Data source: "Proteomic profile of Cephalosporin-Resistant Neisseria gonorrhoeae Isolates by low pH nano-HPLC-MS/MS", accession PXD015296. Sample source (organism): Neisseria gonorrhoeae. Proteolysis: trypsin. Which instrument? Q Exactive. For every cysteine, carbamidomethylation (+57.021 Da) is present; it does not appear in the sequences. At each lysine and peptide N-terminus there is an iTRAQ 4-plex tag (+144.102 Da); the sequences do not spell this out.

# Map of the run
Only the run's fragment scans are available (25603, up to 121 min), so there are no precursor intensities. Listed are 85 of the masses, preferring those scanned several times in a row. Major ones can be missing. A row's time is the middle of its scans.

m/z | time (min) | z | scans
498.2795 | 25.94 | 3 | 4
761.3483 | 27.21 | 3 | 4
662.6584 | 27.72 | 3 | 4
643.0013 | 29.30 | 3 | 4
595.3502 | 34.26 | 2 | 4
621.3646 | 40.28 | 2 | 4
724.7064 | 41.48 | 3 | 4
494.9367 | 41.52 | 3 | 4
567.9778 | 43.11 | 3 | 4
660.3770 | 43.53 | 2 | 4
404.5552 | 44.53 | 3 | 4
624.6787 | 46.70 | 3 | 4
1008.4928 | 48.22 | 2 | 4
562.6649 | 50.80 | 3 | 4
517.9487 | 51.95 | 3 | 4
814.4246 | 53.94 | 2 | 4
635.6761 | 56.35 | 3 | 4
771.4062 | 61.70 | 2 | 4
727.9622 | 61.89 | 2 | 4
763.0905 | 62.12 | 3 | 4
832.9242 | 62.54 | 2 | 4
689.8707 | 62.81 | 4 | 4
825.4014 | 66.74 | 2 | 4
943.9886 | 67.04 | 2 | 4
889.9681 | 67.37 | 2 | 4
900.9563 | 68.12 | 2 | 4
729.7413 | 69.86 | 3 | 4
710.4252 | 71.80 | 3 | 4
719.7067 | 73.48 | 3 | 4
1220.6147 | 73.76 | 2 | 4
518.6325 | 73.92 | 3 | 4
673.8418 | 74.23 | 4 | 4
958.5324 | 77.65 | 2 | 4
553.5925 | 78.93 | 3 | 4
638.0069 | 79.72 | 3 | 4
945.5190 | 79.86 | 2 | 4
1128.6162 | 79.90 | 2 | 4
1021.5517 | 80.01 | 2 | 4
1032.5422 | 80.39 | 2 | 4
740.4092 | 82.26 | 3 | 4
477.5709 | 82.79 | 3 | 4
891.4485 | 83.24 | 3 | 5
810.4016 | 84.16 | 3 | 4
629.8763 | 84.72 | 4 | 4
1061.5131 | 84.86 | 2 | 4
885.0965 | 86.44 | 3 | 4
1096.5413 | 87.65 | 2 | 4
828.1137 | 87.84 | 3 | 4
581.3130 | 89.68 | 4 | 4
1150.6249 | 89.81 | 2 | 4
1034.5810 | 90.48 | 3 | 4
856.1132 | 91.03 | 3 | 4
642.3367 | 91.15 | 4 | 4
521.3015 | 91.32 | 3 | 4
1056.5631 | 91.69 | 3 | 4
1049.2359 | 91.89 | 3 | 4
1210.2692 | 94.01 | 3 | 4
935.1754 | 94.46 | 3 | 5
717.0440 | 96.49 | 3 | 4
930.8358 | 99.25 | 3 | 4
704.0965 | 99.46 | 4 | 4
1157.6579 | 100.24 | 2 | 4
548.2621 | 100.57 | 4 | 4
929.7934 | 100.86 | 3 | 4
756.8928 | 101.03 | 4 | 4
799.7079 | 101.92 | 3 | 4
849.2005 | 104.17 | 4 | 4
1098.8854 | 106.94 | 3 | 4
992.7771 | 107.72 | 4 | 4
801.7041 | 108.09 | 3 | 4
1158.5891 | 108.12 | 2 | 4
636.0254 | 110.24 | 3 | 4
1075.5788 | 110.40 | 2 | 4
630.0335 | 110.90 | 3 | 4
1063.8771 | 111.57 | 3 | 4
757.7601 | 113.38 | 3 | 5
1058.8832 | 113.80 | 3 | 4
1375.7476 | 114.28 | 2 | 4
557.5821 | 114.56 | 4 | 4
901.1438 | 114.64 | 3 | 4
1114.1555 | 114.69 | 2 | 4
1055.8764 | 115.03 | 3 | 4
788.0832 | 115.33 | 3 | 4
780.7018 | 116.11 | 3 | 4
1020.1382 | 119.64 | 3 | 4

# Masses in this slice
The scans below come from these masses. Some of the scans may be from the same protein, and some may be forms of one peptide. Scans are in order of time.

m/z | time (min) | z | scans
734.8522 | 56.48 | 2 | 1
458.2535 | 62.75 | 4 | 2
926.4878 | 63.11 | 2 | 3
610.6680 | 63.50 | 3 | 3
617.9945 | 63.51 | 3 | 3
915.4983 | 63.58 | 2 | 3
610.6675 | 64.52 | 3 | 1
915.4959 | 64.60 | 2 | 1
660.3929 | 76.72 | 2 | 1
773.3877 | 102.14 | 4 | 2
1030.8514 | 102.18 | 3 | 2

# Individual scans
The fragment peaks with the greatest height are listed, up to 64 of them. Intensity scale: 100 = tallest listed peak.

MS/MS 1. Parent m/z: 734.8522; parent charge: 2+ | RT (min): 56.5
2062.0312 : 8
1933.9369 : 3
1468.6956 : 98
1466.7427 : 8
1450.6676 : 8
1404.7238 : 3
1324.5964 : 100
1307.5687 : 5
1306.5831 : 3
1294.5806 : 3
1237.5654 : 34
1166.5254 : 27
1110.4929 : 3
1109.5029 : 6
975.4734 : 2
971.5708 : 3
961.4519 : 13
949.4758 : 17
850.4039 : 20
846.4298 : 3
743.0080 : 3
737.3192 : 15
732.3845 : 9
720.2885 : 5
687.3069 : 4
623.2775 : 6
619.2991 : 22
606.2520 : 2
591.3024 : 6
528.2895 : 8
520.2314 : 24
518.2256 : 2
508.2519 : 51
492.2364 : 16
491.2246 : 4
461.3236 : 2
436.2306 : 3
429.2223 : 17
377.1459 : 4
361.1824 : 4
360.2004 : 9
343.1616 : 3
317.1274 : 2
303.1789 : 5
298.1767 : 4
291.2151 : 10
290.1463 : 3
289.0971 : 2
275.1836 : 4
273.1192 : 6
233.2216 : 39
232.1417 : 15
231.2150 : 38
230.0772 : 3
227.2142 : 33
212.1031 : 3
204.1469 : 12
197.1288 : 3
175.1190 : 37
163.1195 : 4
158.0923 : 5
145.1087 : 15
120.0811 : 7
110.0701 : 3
Best match: SAGCVINDFADR (0.99)
Source protein: 4-hydroxybenzoate octaprenyltransferase (ubiA, Q5F9S8)
Annotated peaks:
1468.70  precursor
508.25  y_4
175.12  y_1
1237.57  y_11
1166.53  y_10
520.23  b_4
619.30  b_5
850.40  y_7
949.48  y_8
492.24  a_4
232.14  b_1
145.11  intact tag
737.32  y_6
961.45  b_8
204.15  a_1
360.20  b_3
732.38  b_6
120.08  imm. F
591.30  a_5
623.28  y_5
1109.50  y_9
273.12  y_2-NH3
720.29  y_6-NH3
158.09  y_1-NH3
303.18  b_2
377.15  int(NDF)
275.18  a_2
361.18  y_3
491.22  y_4-NH3
846.43  b_7
1294.58  b_11
230.08  int(ND)
343.16  int(IND)
290.15  y_2
289.10  int(AGC)
606.25  y_5-NH3
317.13  int(GCV)

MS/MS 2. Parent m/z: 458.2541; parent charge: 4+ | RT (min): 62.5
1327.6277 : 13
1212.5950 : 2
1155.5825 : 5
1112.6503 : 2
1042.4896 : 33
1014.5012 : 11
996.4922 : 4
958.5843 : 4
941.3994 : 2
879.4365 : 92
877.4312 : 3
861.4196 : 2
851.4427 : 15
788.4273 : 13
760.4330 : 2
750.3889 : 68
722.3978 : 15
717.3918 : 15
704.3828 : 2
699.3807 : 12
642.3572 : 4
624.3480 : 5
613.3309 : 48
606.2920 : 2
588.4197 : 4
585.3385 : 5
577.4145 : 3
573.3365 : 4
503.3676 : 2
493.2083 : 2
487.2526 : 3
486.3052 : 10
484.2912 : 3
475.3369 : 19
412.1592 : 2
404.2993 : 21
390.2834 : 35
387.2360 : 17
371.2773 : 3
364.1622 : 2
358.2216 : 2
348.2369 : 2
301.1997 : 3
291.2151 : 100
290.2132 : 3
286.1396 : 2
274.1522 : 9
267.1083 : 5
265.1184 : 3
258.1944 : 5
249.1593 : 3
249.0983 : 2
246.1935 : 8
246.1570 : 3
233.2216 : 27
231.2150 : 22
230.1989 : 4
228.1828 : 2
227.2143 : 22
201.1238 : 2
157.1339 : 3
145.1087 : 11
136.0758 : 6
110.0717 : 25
Best match: ELPEHEYLGDLVK (0.99)
Source protein: Ferredoxin--NADP reductase (fpr, A0A1D3EUD3)
Annotated peaks:
291.22  y_1
879.44  b_6
750.39  b_5
613.33  b_4
390.28  y_2
1042.49  b_7
110.07  imm. H
387.24  b_2
722.40  a_5
851.44  a_6
1327.63  b_10
1014.50  a_7
145.11  intact tag
274.15  b_1
136.08  imm. Y
1155.58  b_8
585.34  a_4
267.11  int(EH)
246.16  a_1
484.29  b_3
249.10  int(EH-H2O)
364.16  int(PEH)
493.21  int(PEHE)
1212.60  b_9
503.37  y_3
861.42  b_6-H2O
286.14  int(LGD)

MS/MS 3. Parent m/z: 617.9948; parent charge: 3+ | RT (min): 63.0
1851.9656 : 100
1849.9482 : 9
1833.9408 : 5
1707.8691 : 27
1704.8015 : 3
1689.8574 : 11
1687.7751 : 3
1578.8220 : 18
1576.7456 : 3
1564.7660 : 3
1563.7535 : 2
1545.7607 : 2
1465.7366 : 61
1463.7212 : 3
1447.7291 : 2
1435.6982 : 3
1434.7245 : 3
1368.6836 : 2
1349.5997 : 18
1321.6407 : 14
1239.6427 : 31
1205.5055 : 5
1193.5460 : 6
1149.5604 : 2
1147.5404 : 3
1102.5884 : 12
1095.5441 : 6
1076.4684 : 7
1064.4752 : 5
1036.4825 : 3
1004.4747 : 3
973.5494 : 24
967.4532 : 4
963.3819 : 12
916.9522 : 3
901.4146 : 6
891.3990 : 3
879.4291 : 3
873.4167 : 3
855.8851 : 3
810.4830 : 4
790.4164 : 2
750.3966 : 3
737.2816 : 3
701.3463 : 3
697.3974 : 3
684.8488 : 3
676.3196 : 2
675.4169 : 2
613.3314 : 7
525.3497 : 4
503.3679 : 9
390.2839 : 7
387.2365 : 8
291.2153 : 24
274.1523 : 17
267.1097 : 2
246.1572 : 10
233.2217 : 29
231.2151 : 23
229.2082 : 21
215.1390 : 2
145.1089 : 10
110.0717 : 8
Against scan 2, this peptide measures about 21.98 Da heavier. Shared peaks include scan 2's b_1, b_2, b_4, b_5, y_1, y_2 and y_3. Moved by the same mass: that scan's b_6 to 901.41, b_7 to 1064.48, b_10 to 1349.60.
Best match: ELPEHEYLGDLVK with a sodium ion in place of a proton (+21.982 Da); the site is not settled (0.90)
Source protein: Ferredoxin--NADP reductase (fpr, A0A1D3EUD3)
Annotated peaks:
1851.97  precursor
1465.74  y_11
1239.64  y_9
291.22  y_1
1349.60  b_10
1578.82  y_12
274.15  b_1
1102.59  y_8
246.16  a_1
145.11  intact tag
503.37  y_3
387.24  b_2
110.07  imm. H
613.33  b_4
390.28  y_2
901.41  b_6
1064.48  b_7
750.40  b_5
1036.48  a_7
684.85  y_10 2+
873.42  a_6
675.42  y_5
1368.68  y_10
1447.73  y_11-H2O

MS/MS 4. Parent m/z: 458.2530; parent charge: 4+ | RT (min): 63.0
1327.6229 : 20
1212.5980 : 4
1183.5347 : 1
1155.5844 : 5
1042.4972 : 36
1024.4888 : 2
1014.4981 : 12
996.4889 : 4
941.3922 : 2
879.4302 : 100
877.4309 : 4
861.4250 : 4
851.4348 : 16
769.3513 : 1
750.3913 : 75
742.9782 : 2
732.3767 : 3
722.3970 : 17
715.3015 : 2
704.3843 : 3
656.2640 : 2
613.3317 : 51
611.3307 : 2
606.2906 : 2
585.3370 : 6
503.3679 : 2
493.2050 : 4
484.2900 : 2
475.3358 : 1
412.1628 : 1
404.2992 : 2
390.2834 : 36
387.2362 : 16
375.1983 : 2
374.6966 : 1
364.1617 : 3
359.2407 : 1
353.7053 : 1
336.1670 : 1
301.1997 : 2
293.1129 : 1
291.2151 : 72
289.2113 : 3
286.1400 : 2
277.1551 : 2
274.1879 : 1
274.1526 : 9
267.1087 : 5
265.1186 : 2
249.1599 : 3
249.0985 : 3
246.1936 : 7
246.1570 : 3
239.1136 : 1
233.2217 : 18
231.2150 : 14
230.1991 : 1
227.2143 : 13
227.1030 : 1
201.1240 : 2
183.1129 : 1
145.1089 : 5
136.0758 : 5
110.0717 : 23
The same precursor as scan 2. Shared peaks include scan 2's b_6, b_7, b_8, b_9, b_10, y_1, y_2 and y_3.
Best match: ELPEHEYLGDLVK (0.99)
Source protein: Ferredoxin--NADP reductase (fpr, A0A1D3EUD3)
Annotated peaks:
879.43  b_6
750.39  b_5
291.22  y_1
613.33  b_4
1042.50  b_7
390.28  y_2
110.07  imm. H
1327.62  b_10
722.40  a_5
851.43  a_6
387.24  b_2
1014.50  a_7
274.15  b_1
585.34  a_4
145.11  intact tag
136.08  imm. Y
1155.58  b_8
267.11  int(EH)
861.43  b_6-H2O
1212.60  b_9
493.21  int(PEHE)
249.16  int(YL-CO)
246.16  a_1
732.38  b_5-H2O
249.10  int(EH-H2O)
364.16  int(PEH)
265.12  int(EY-CO)
484.29  b_3
277.16  int(YL)
503.37  y_3
656.26  int(PEHEY)
286.14  int(LGD)
1024.49  b_7-H2O
274.19  y_1-NH3
359.24  a_2
239.11  int(EH-CO)
293.11  int(EY)
769.35  int(PEHEYL)
227.10  int(PE)

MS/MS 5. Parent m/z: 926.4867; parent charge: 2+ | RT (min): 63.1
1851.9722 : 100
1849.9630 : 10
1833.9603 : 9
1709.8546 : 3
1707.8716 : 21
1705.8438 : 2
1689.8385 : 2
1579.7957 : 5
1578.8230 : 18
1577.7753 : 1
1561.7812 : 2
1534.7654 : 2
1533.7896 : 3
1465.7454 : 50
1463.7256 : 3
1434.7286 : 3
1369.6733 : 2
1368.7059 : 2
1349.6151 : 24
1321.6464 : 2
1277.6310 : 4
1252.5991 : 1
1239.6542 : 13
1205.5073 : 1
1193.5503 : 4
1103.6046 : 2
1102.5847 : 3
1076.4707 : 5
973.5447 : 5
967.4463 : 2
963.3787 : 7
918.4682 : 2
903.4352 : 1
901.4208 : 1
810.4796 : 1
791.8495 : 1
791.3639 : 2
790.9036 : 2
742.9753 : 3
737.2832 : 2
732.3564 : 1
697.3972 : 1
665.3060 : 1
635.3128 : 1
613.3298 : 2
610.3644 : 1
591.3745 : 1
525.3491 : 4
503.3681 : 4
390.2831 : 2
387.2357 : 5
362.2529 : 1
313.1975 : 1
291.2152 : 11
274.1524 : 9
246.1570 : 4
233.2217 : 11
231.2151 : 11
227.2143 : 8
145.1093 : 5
The same neutral mass as scan 3, in a different charge state and at about the same time. A modification may sit on another residue here, which would move the fragments between the two sites. Shared peaks include scan 3's y_1, y_2, y_3, y_8, y_9, y_10, y_11 and y_12.
Best match: ELPEHEYLGDLVK with a sodium ion in place of a proton (+21.982 Da); the site is not settled (0.90)
Source protein: Ferredoxin--NADP reductase (fpr, A0A1D3EUD3)
Annotated peaks:
1851.97  precursor
1465.75  y_11
1349.62  b_10
1578.82  y_12
1239.65  y_9
291.22  y_1
274.15  b_1
973.54  y_7
387.24  b_2
145.11  intact tag
246.16  a_1
503.37  y_3
1102.58  y_8
1368.71  y_10
1561.78  b_12
390.28  y_2
613.33  b_4
697.40  y_5
810.48  y_6

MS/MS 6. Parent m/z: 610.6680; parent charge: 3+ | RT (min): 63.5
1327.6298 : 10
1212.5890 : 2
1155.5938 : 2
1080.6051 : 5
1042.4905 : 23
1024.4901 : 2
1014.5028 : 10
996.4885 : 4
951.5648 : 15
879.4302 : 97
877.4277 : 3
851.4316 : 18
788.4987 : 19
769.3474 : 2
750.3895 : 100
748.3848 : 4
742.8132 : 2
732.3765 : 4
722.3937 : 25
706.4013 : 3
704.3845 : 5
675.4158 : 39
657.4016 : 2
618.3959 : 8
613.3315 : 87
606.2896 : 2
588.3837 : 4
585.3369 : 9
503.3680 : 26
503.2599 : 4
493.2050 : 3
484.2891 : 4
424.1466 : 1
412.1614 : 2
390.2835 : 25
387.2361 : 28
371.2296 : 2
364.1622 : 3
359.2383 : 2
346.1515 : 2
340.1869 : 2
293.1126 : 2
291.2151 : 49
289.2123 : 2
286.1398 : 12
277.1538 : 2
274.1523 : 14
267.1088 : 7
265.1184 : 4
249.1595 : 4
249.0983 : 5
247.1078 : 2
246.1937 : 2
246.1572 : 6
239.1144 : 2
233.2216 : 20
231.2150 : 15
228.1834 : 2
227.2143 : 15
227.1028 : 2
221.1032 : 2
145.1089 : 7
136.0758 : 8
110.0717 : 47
The same neutral mass as scan 4, in a different charge state and at about the same time. Shared peaks include that scan's b_4, b_5, b_6, b_7, b_10, y_1, y_2 and y_3.
Best match: ELPEHEYLGDLVK (0.99)
Source protein: Ferredoxin--NADP reductase (fpr, A0A1D3EUD3)
Annotated peaks:
750.39  b_5
879.43  b_6
613.33  b_4
291.22  y_1
110.07  imm. H
675.42  y_5
387.24  b_2
503.37  y_3
390.28  y_2
722.39  a_5
1042.49  b_7
788.50  y_6
951.56  y_7
274.15  b_1
286.14  int(LGD)
1014.50  a_7
1327.63  b_10
585.34  a_4
618.40  y_4
136.08  imm. Y
267.11  int(EH)
145.11  intact tag
246.16  a_1
1080.61  y_8
249.10  int(EH-H2O)
484.29  b_3
732.38  b_5-H2O
265.12  int(EY-CO)
249.16  int(YL-CO)
364.16  int(PEH)
493.21  int(PEHE)
227.10  int(PE)
239.11  int(EH-CO)
277.15  int(YL)
340.19  int(LPE)
657.40  y_5-H2O
359.24  a_2
1024.49  b_7-H2O
293.11  int(EY)
346.15  int(PEH-H2O)
769.35  int(PEHEYL)

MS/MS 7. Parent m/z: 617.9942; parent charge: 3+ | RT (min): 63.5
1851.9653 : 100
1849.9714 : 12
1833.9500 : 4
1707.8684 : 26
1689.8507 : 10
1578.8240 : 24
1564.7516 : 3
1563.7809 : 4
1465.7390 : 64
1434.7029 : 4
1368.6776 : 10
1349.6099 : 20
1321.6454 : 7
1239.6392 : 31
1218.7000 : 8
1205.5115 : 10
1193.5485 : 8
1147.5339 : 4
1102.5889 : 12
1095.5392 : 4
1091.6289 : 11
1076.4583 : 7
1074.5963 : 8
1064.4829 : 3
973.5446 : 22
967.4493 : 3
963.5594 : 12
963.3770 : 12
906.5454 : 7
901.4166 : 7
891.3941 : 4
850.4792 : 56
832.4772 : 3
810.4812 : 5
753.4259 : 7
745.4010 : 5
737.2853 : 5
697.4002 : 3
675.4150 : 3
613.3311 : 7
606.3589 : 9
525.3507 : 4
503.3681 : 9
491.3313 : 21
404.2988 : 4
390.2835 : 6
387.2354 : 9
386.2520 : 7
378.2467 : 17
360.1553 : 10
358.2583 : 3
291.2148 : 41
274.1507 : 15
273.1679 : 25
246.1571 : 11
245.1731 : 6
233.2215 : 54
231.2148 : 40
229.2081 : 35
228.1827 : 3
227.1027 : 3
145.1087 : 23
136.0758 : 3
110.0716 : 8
The same precursor as scan 3. A modification may sit on another residue here, which would move the fragments between the two sites. Shared peaks include that scan's y_1, y_2, y_3, y_8, y_9, y_10, y_11 and y_12.
Best match: ELPEHEYLGDLVK + a sodium ion in place of a proton (+21.982 Da) (site open) (0.90)
Source protein: Ferredoxin--NADP reductase (fpr, A0A1D3EUD3)
Annotated peaks:
1851.97  precursor
1465.74  y_11
291.21  y_1
1239.64  y_9
1578.82  y_12
145.11  intact tag
973.54  y_7
1349.61  b_10
274.15  b_1
1102.59  y_8
246.16  a_1
1368.68  y_10
503.37  y_3
387.24  b_2
110.07  imm. H
613.33  b_4
390.28  y_2
810.48  y_6
697.40  y_5
136.08  imm. Y

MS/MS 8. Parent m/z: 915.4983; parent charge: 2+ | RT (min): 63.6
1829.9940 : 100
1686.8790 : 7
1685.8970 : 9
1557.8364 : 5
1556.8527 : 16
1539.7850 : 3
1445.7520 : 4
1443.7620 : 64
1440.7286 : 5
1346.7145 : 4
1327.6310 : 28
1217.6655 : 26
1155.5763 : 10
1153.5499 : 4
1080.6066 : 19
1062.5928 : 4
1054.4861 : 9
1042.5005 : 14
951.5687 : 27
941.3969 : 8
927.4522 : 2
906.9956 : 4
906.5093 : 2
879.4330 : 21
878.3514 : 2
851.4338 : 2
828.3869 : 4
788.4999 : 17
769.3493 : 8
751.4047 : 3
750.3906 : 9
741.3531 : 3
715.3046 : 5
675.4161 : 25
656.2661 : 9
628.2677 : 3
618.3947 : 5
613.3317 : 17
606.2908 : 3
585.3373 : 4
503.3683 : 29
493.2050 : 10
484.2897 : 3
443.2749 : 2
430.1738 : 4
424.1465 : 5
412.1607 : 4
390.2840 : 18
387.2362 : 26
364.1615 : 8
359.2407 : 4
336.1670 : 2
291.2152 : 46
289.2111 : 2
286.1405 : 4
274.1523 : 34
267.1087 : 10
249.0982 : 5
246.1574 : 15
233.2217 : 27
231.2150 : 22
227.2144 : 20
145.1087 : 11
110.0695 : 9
The same neutral mass as scan 6, in a different charge state and at about the same time. Shared peaks include that scan's y_1, y_2, y_3, y_4, y_5, y_6, y_7 and y_8.
Best match: ELPEHEYLGDLVK (0.99)
Source protein: Ferredoxin--NADP reductase (fpr, A0A1D3EUD3)
Annotated peaks:
1829.99  precursor
1443.76  y_11
291.22  y_1
274.15  b_1
503.37  y_3
1327.63  b_10
951.57  y_7
387.24  b_2
1217.67  y_9
675.42  y_5
879.43  b_6
1080.61  y_8
390.28  y_2
613.33  b_4
788.50  y_6
1556.85  y_12
246.16  a_1
1042.50  b_7
145.11  intact tag
493.21  int(PEHE)
1155.58  b_8
267.11  int(EH)
110.07  imm. H
656.27  int(PEHEY)
750.39  b_5
769.35  int(PEHEYL)
364.16  int(PEH)
618.39  y_4
249.10  int(EH-H2O)
359.24  a_2
1346.71  y_10
286.14  int(LGD)
412.16  int(HEY-H2O)
430.17  int(HEY)
1062.59  y_8-H2O
585.34  a_4
1539.79  b_12
484.29  b_3
851.43  a_6

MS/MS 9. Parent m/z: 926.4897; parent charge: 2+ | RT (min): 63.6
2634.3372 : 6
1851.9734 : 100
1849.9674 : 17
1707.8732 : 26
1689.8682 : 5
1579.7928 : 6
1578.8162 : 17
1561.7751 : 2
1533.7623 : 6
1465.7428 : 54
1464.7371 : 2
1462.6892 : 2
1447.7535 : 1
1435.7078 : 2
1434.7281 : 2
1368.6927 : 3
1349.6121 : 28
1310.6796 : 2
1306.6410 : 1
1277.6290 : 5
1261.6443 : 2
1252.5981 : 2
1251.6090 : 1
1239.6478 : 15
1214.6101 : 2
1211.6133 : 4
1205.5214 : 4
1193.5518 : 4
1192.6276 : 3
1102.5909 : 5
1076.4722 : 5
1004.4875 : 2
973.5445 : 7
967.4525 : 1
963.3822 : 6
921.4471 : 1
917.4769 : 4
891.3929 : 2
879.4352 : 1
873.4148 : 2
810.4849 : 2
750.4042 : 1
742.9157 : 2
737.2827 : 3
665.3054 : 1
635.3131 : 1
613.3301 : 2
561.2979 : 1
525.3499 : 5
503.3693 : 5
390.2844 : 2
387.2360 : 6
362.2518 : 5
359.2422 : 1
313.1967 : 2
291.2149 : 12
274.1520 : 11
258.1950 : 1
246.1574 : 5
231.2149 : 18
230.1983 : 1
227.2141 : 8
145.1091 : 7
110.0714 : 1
Same neutral mass as scan 3, at another charge. A modification may sit on another residue here, which would move the fragments between the two sites. The peaks in common include scan 3's y_1, y_2, y_3, y_8, y_9, y_10, y_11 and y_12.
Best match: ELPEHEYLGDLVK + a sodium ion in place of a proton (+21.982 Da) (site open) (0.90)
Source protein: Ferredoxin--NADP reductase (fpr, A0A1D3EUD3)
Annotated peaks:
1851.97  precursor
1465.74  y_11
1349.61  b_10
1578.82  y_12
1239.65  y_9
291.21  y_1
274.15  b_1
973.54  y_7
145.11  intact tag
387.24  b_2
1533.76  a_12
1102.59  y_8
503.37  y_3
246.16  a_1
917.48  precursor-H2O 2+
1368.69  y_10
1561.78  b_12
810.48  y_6
613.33  b_4
390.28  y_2
1462.69  b_11
879.44  b_6
359.24  a_2
110.07  imm. H

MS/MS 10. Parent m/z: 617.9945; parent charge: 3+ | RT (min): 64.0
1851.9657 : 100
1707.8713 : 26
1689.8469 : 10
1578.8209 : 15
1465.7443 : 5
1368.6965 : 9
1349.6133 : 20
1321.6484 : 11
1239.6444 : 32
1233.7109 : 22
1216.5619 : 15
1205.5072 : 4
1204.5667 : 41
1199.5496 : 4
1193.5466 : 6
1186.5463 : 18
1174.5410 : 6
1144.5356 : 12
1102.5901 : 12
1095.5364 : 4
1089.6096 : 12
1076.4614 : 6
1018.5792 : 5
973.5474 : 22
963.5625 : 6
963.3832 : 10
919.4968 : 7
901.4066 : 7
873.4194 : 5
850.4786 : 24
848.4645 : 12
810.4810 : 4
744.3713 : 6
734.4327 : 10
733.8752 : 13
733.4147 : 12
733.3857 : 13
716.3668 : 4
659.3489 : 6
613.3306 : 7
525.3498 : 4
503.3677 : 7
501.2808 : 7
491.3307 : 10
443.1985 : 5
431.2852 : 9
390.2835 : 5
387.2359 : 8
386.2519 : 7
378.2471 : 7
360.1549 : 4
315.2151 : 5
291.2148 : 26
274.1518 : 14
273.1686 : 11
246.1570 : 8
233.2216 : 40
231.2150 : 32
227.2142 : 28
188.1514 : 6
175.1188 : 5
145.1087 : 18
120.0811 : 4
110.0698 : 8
Same precursor as scan 3. A modification may sit on another residue here, which would move the fragments between the two sites. Recurring here: that scan's y_1, y_2, y_3, y_8, y_9, y_10, y_11 and y_12.
Best match: ELPEHEYLGDLVK, carrying a sodium ion in place of a proton (+21.982 Da) at an undetermined site (0.90)
Source protein: Ferredoxin--NADP reductase (fpr, A0A1D3EUD3)
Annotated peaks:
1851.97  precursor
1239.64  y_9
291.21  y_1
973.55  y_7
1349.61  b_10
145.11  intact tag
1578.82  y_12
274.15  b_1
1102.59  y_8
1368.70  y_10
246.16  a_1
110.07  imm. H
387.24  b_2
503.37  y_3
613.33  b_4
1465.74  y_11
390.28  y_2
810.48  y_6

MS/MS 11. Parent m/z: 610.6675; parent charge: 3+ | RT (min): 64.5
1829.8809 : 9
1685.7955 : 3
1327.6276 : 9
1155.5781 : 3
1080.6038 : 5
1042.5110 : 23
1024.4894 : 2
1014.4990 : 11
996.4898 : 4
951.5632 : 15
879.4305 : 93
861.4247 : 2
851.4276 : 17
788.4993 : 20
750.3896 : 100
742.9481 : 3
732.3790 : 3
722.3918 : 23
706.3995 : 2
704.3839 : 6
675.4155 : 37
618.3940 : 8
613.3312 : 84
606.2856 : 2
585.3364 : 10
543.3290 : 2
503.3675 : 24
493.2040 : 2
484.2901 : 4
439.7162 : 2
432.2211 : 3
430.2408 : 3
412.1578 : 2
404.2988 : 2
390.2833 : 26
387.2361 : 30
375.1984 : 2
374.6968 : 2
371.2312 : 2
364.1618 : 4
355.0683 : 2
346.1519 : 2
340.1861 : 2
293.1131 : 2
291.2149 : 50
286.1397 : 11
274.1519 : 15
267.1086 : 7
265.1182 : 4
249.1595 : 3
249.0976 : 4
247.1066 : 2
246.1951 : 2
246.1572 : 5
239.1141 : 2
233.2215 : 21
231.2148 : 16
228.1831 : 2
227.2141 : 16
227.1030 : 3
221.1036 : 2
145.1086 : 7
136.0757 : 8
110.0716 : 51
Same neutral mass as scan 8, in a different charge state. Recurring here: that scan's y_1, y_2, y_3, y_4, y_5, y_6, y_7 and y_8.
Best match: ELPEHEYLGDLVK (0.99)
Source protein: Ferredoxin--NADP reductase (fpr, A0A1D3EUD3)
Annotated peaks:
750.39  b_5
879.43  b_6
613.33  b_4
110.07  imm. H
291.21  y_1
675.42  y_5
387.24  b_2
390.28  y_2
503.37  y_3
722.39  a_5
788.50  y_6
274.15  b_1
951.56  y_7
286.14  int(LGD)
585.34  a_4
1327.63  b_10
136.08  imm. Y
618.39  y_4
267.11  int(EH)
145.11  intact tag
1080.60  y_8
246.16  a_1
249.10  int(EH-H2O)
265.12  int(EY-CO)
364.16  int(PEH)
484.29  b_3
732.38  b_5-H2O
1155.58  b_8
227.10  int(PE)
861.42  b_6-H2O
239.11  int(EH-CO)
340.19  int(LPE)
346.15  int(PEH-H2O)
493.20  int(PEHE)
293.11  int(EY)
1024.49  b_7-H2O

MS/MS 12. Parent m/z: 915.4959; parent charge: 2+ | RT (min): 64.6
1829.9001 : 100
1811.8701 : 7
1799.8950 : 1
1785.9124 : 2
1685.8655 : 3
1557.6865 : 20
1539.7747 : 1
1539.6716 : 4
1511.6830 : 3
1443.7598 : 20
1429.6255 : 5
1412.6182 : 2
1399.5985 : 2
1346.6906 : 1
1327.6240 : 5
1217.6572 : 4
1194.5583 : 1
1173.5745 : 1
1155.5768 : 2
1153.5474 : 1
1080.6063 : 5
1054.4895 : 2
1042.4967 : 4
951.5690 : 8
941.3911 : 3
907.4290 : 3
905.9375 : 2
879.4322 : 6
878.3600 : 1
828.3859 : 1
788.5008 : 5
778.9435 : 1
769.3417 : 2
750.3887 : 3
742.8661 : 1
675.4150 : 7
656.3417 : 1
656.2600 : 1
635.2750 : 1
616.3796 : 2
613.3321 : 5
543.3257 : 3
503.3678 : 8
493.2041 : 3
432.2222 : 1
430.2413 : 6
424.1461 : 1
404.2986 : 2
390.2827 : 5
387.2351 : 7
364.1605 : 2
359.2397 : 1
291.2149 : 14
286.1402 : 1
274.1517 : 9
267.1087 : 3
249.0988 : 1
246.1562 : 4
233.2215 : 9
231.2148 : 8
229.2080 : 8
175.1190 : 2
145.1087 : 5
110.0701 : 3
The same neutral mass as scan 11, at another charge and at about the same time. Shared peaks include that scan's b_10, y_1, y_2, y_3, y_5, y_6, y_7 and y_8.
Best match: ELPEHEYLGDLVK (0.99)
Source protein: Ferredoxin--NADP reductase (fpr, A0A1D3EUD3)
Annotated peaks:
1443.76  y_11
291.21  y_1
274.15  b_1
503.37  y_3
951.57  y_7
387.24  b_2
675.42  y_5
879.43  b_6
390.28  y_2
1327.62  b_10
1080.61  y_8
613.33  b_4
145.11  intact tag
788.50  y_6
1217.66  y_9
246.16  a_1
1042.50  b_7
493.20  int(PEHE)
750.39  b_5
110.07  imm. H
1155.58  b_8
364.16  int(PEH)
1539.77  b_12
286.14  int(LGD)
359.24  a_2

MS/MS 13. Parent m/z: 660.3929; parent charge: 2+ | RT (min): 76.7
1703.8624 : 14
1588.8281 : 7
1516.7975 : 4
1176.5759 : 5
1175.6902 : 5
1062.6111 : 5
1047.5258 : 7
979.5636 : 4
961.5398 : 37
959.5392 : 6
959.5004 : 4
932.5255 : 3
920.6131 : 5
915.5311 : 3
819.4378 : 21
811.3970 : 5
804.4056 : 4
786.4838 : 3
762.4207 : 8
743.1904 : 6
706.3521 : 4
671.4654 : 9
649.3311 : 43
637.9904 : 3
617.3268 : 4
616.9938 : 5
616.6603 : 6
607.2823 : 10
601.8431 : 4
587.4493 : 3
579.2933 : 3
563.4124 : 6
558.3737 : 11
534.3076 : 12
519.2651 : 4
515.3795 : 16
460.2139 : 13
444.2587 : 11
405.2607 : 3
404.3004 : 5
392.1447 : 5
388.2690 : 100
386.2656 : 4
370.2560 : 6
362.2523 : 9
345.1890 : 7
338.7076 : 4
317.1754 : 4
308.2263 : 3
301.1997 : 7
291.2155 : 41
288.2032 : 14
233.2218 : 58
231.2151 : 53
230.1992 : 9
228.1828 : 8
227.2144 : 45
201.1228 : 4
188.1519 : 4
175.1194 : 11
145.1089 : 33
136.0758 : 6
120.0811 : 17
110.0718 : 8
Best match: LFEDIGLPK (0.99)
Source protein: Ferredoxin--NADP reductase (fpr, A0A1D3EUD3)
Annotated peaks:
388.27  y_2
649.33  b_4
291.22  y_1
145.11  intact tag
819.44  b_6
120.08  imm. F
534.31  b_3
558.37  y_4
230.20  a_1
671.47  y_5
762.42  b_5
370.26  y_2-H2O
1062.61  y_8
392.14  int(FED)
786.48  y_6
915.53  y_7
932.53  b_7
405.26  b_2

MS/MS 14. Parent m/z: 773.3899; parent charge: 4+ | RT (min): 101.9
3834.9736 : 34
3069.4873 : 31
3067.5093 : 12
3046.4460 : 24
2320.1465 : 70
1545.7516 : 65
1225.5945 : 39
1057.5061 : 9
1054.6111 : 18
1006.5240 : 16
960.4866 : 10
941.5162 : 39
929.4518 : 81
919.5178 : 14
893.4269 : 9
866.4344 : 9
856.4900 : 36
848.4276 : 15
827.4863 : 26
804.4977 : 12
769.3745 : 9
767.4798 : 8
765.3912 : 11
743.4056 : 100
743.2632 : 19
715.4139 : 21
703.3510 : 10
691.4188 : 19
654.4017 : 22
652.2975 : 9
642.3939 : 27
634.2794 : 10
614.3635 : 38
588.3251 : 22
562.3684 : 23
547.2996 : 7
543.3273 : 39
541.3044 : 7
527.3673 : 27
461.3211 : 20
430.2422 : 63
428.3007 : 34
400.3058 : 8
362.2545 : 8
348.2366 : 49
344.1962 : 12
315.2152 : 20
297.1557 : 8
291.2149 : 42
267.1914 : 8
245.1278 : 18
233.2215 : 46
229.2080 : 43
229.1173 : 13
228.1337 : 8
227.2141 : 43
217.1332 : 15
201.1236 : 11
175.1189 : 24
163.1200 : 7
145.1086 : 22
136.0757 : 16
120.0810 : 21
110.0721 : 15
Best match: GLDIAELPFVINYEM(+15.99)PAQPEDYIHR (0.99)
Source protein: DEAD-box ATP-dependent RNA helicase RhpA (rhlE_2, A0A1D3HRI4)
Annotated peaks:
743.41  b_6
929.45  y_7
430.24  b_3
1225.59  y_10
543.33  b_4
614.36  b_5
856.49  b_7
175.12  y_1
588.33  y_4
145.11  intact tag
715.41  a_6
120.08  imm. F
315.22  b_2
136.08  imm. Y
110.07  imm. H
344.20  int(PFV)
703.35  y_5
1057.51  y_8
297.16  int(PAQ)
Probably co-isolated: VAIVDGQNLLDLDIETLGK [z=3] - y_1 291.21, y_2 348.24, b_3 428.30, y_3 461.32, b_4 527.37, y_4 562.37, b_5 642.39, y_6 804.50, y_7 919.52, b_8 941.52

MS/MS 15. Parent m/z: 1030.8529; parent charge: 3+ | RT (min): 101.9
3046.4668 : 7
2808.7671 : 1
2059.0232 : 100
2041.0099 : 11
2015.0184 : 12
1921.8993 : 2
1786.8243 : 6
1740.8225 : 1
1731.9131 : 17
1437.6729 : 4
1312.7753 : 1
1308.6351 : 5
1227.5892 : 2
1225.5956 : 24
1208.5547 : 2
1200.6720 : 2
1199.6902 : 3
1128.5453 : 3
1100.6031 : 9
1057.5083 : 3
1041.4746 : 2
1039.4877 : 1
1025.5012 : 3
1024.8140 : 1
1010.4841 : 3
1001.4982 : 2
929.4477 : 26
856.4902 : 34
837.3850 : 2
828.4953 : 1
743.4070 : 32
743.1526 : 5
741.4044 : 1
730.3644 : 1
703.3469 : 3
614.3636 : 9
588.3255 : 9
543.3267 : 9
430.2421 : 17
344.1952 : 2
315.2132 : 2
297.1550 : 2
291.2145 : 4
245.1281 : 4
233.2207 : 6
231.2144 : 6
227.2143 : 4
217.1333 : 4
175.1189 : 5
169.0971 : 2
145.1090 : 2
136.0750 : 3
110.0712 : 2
Same neutral mass as scan 14, at another charge and at about the same time. The peaks in common include scan 14's b_6, b_7, y_1, y_4, y_5, y_7, y_8 and y_10.
Best match: GLDIAELPFVINYEM(+15.99)PAQPEDYIHR (0.99)
Source protein: DEAD-box ATP-dependent RNA helicase RhpA (rhlE_2, A0A1D3HRI4)
Annotated peaks:
856.49  b_7
743.41  b_6
929.45  y_7
1225.60  y_10
430.24  b_3
588.33  y_4
1100.60  b_9
543.33  b_4
614.36  b_5
1308.64  y_11-CH4SO
175.12  y_1
245.13  int(PF)
1437.67  y_12-CH4SO
217.13  int(PF-CO)
1199.69  b_10
136.08  imm. Y
1128.55  y_9
1057.51  y_8
703.35  y_5
145.11  intact tag
344.20  int(PFV)
297.16  int(PAQ)
110.07  imm. H
315.21  b_2
169.10  int(PA)
1039.49  y_8-H2O
828.50  a_7
1312.78  b_11

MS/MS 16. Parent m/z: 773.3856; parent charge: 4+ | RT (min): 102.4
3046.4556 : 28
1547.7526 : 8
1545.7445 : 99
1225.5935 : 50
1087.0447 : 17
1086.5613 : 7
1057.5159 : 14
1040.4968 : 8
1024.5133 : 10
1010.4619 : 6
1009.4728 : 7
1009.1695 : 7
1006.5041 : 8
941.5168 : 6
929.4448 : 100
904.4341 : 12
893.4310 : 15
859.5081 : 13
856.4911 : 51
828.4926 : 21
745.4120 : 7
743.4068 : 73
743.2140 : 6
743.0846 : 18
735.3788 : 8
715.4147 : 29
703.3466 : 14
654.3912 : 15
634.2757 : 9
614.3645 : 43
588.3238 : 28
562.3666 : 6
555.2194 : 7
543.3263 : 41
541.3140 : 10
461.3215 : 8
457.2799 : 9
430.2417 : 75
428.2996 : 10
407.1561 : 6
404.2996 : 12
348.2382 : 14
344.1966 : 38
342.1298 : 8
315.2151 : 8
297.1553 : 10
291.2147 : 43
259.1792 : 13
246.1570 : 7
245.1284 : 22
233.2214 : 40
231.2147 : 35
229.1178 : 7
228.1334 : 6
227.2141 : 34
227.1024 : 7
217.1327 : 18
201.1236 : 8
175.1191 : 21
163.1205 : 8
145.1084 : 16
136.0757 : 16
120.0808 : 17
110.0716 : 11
The same precursor as scan 14. Shared peaks include that scan's b_6, b_7, y_1, y_4, y_5, y_7, y_8 and y_10.
Best match: GLDIAELPFVINYEM(+15.99)PAQPEDYIHR (0.90)
Source protein: DEAD-box ATP-dependent RNA helicase RhpA (rhlE_2, A0A1D3HRI4)
Annotated peaks:
929.44  y_7
430.24  b_3
743.41  b_6
856.49  b_7
1225.59  y_10
614.36  b_5
543.33  b_4
344.20  int(PFV)
715.41  a_6
588.32  y_4
245.13  int(PF)
828.49  a_7
175.12  y_1
217.13  int(PF-CO)
120.08  imm. F
136.08  imm. Y
145.11  intact tag
703.35  y_5
1057.52  y_8
110.07  imm. H
297.16  int(PAQ)
457.28  int(LPFV)
315.22  b_2
201.12  int(LD-CO)
342.13  int(PED)
229.12  int(LD)
227.10  int(PE)
407.16  int(NYE)
228.13  int(IN)
Probably co-isolated: VAIVDGQNLLDLDIETLGK [z=3] - y_1 291.21, y_2 348.24, b_3 428.30, y_3 461.32, y_4 562.37, b_8 941.52

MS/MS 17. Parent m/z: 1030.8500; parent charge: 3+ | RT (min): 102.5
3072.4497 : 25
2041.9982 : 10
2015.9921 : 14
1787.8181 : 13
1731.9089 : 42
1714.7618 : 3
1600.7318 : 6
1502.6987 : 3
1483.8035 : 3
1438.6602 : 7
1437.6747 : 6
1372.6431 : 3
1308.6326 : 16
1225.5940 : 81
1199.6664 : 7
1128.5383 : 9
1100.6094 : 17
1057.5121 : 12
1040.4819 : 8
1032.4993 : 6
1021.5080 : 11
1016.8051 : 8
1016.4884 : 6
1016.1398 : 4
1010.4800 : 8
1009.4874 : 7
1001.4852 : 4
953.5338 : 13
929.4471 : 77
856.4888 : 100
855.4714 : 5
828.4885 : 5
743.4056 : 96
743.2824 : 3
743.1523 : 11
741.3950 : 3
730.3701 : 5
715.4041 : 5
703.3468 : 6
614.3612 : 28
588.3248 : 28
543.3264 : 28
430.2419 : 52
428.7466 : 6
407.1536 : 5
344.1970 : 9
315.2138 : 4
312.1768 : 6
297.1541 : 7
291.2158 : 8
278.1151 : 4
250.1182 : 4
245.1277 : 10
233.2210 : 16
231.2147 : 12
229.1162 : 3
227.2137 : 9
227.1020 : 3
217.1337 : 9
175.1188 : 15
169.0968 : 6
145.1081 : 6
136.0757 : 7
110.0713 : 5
Same neutral mass as scan 14, in a different charge state. The peaks in common include scan 14's b_6, b_7, y_1, y_4, y_5, y_7, y_8 and y_10.
Best match: GLDIAELPFVINYEM(+15.99)PAQPEDYIHR (0.99)
Source protein: DEAD-box ATP-dependent RNA helicase RhpA (rhlE_2, A0A1D3HRI4)
Annotated peaks:
856.49  b_7
743.41  b_6
1225.59  y_10
929.45  y_7
430.24  b_3
588.32  y_4
543.33  b_4
614.36  b_5
1100.61  b_9
1308.63  y_11-CH4SO
175.12  y_1
953.53  b_8
1057.51  y_8
245.13  int(PF)
1128.54  y_9
344.20  int(PFV)
217.13  int(PF-CO)
1040.48  y_8-NH3
297.15  int(PAQ)
1199.67  b_10
136.08  imm. Y
1437.67  y_12-CH4SO
312.18  y_2
145.11  intact tag
703.35  y_5
1600.73  y_13-CH4SO
169.10  int(PA)
110.07  imm. H
407.15  int(NYE)
828.49  a_7
315.21  b_2
250.12  int(NY-CO)
278.12  int(NY)
227.10  int(PE)
1372.64  y_11
229.12  int(LD)

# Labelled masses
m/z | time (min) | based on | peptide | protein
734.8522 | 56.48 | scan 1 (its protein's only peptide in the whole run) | SAGCVINDFADR | ubiA (rests on one peptide)
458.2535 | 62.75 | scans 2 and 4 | ELPEHEYLGDLVK | fpr
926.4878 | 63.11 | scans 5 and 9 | ELPEHEYLGDLVK + a sodium ion in place of a proton (+21.982 Da) (site open) | fpr
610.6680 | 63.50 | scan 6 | ELPEHEYLGDLVK | fpr
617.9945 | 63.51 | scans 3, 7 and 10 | ELPEHEYLGDLVK with a sodium ion in place of a proton (+21.982 Da) (unlocalised) | fpr
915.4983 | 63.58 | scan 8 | ELPEHEYLGDLVK | fpr
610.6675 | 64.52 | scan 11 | ELPEHEYLGDLVK | fpr
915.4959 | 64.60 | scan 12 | ELPEHEYLGDLVK | fpr
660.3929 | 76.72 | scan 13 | LFEDIGLPK | fpr
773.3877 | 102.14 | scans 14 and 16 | GLDIAELPFVINYEM(+15.99)PAQPEDYIHR | DEAD-box ATP-dependent RNA helicase RhpA (A0A1D3HRI4)
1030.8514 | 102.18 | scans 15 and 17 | GLDIAELPFVINYEM(+15.99)PAQPEDYIHR | DEAD-box ATP-dependent RNA helicase RhpA (A0A1D3HRI4)

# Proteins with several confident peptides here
- Scans 2, 3, 4, 5, 6, 7, 8, 9, 10, 11, 12 and 13: 2 peptides of Ferredoxin--NADP reductase (fpr, A0A1D3EUD3). These scans cover residues 159-171 and 200-208 of its 258 residues.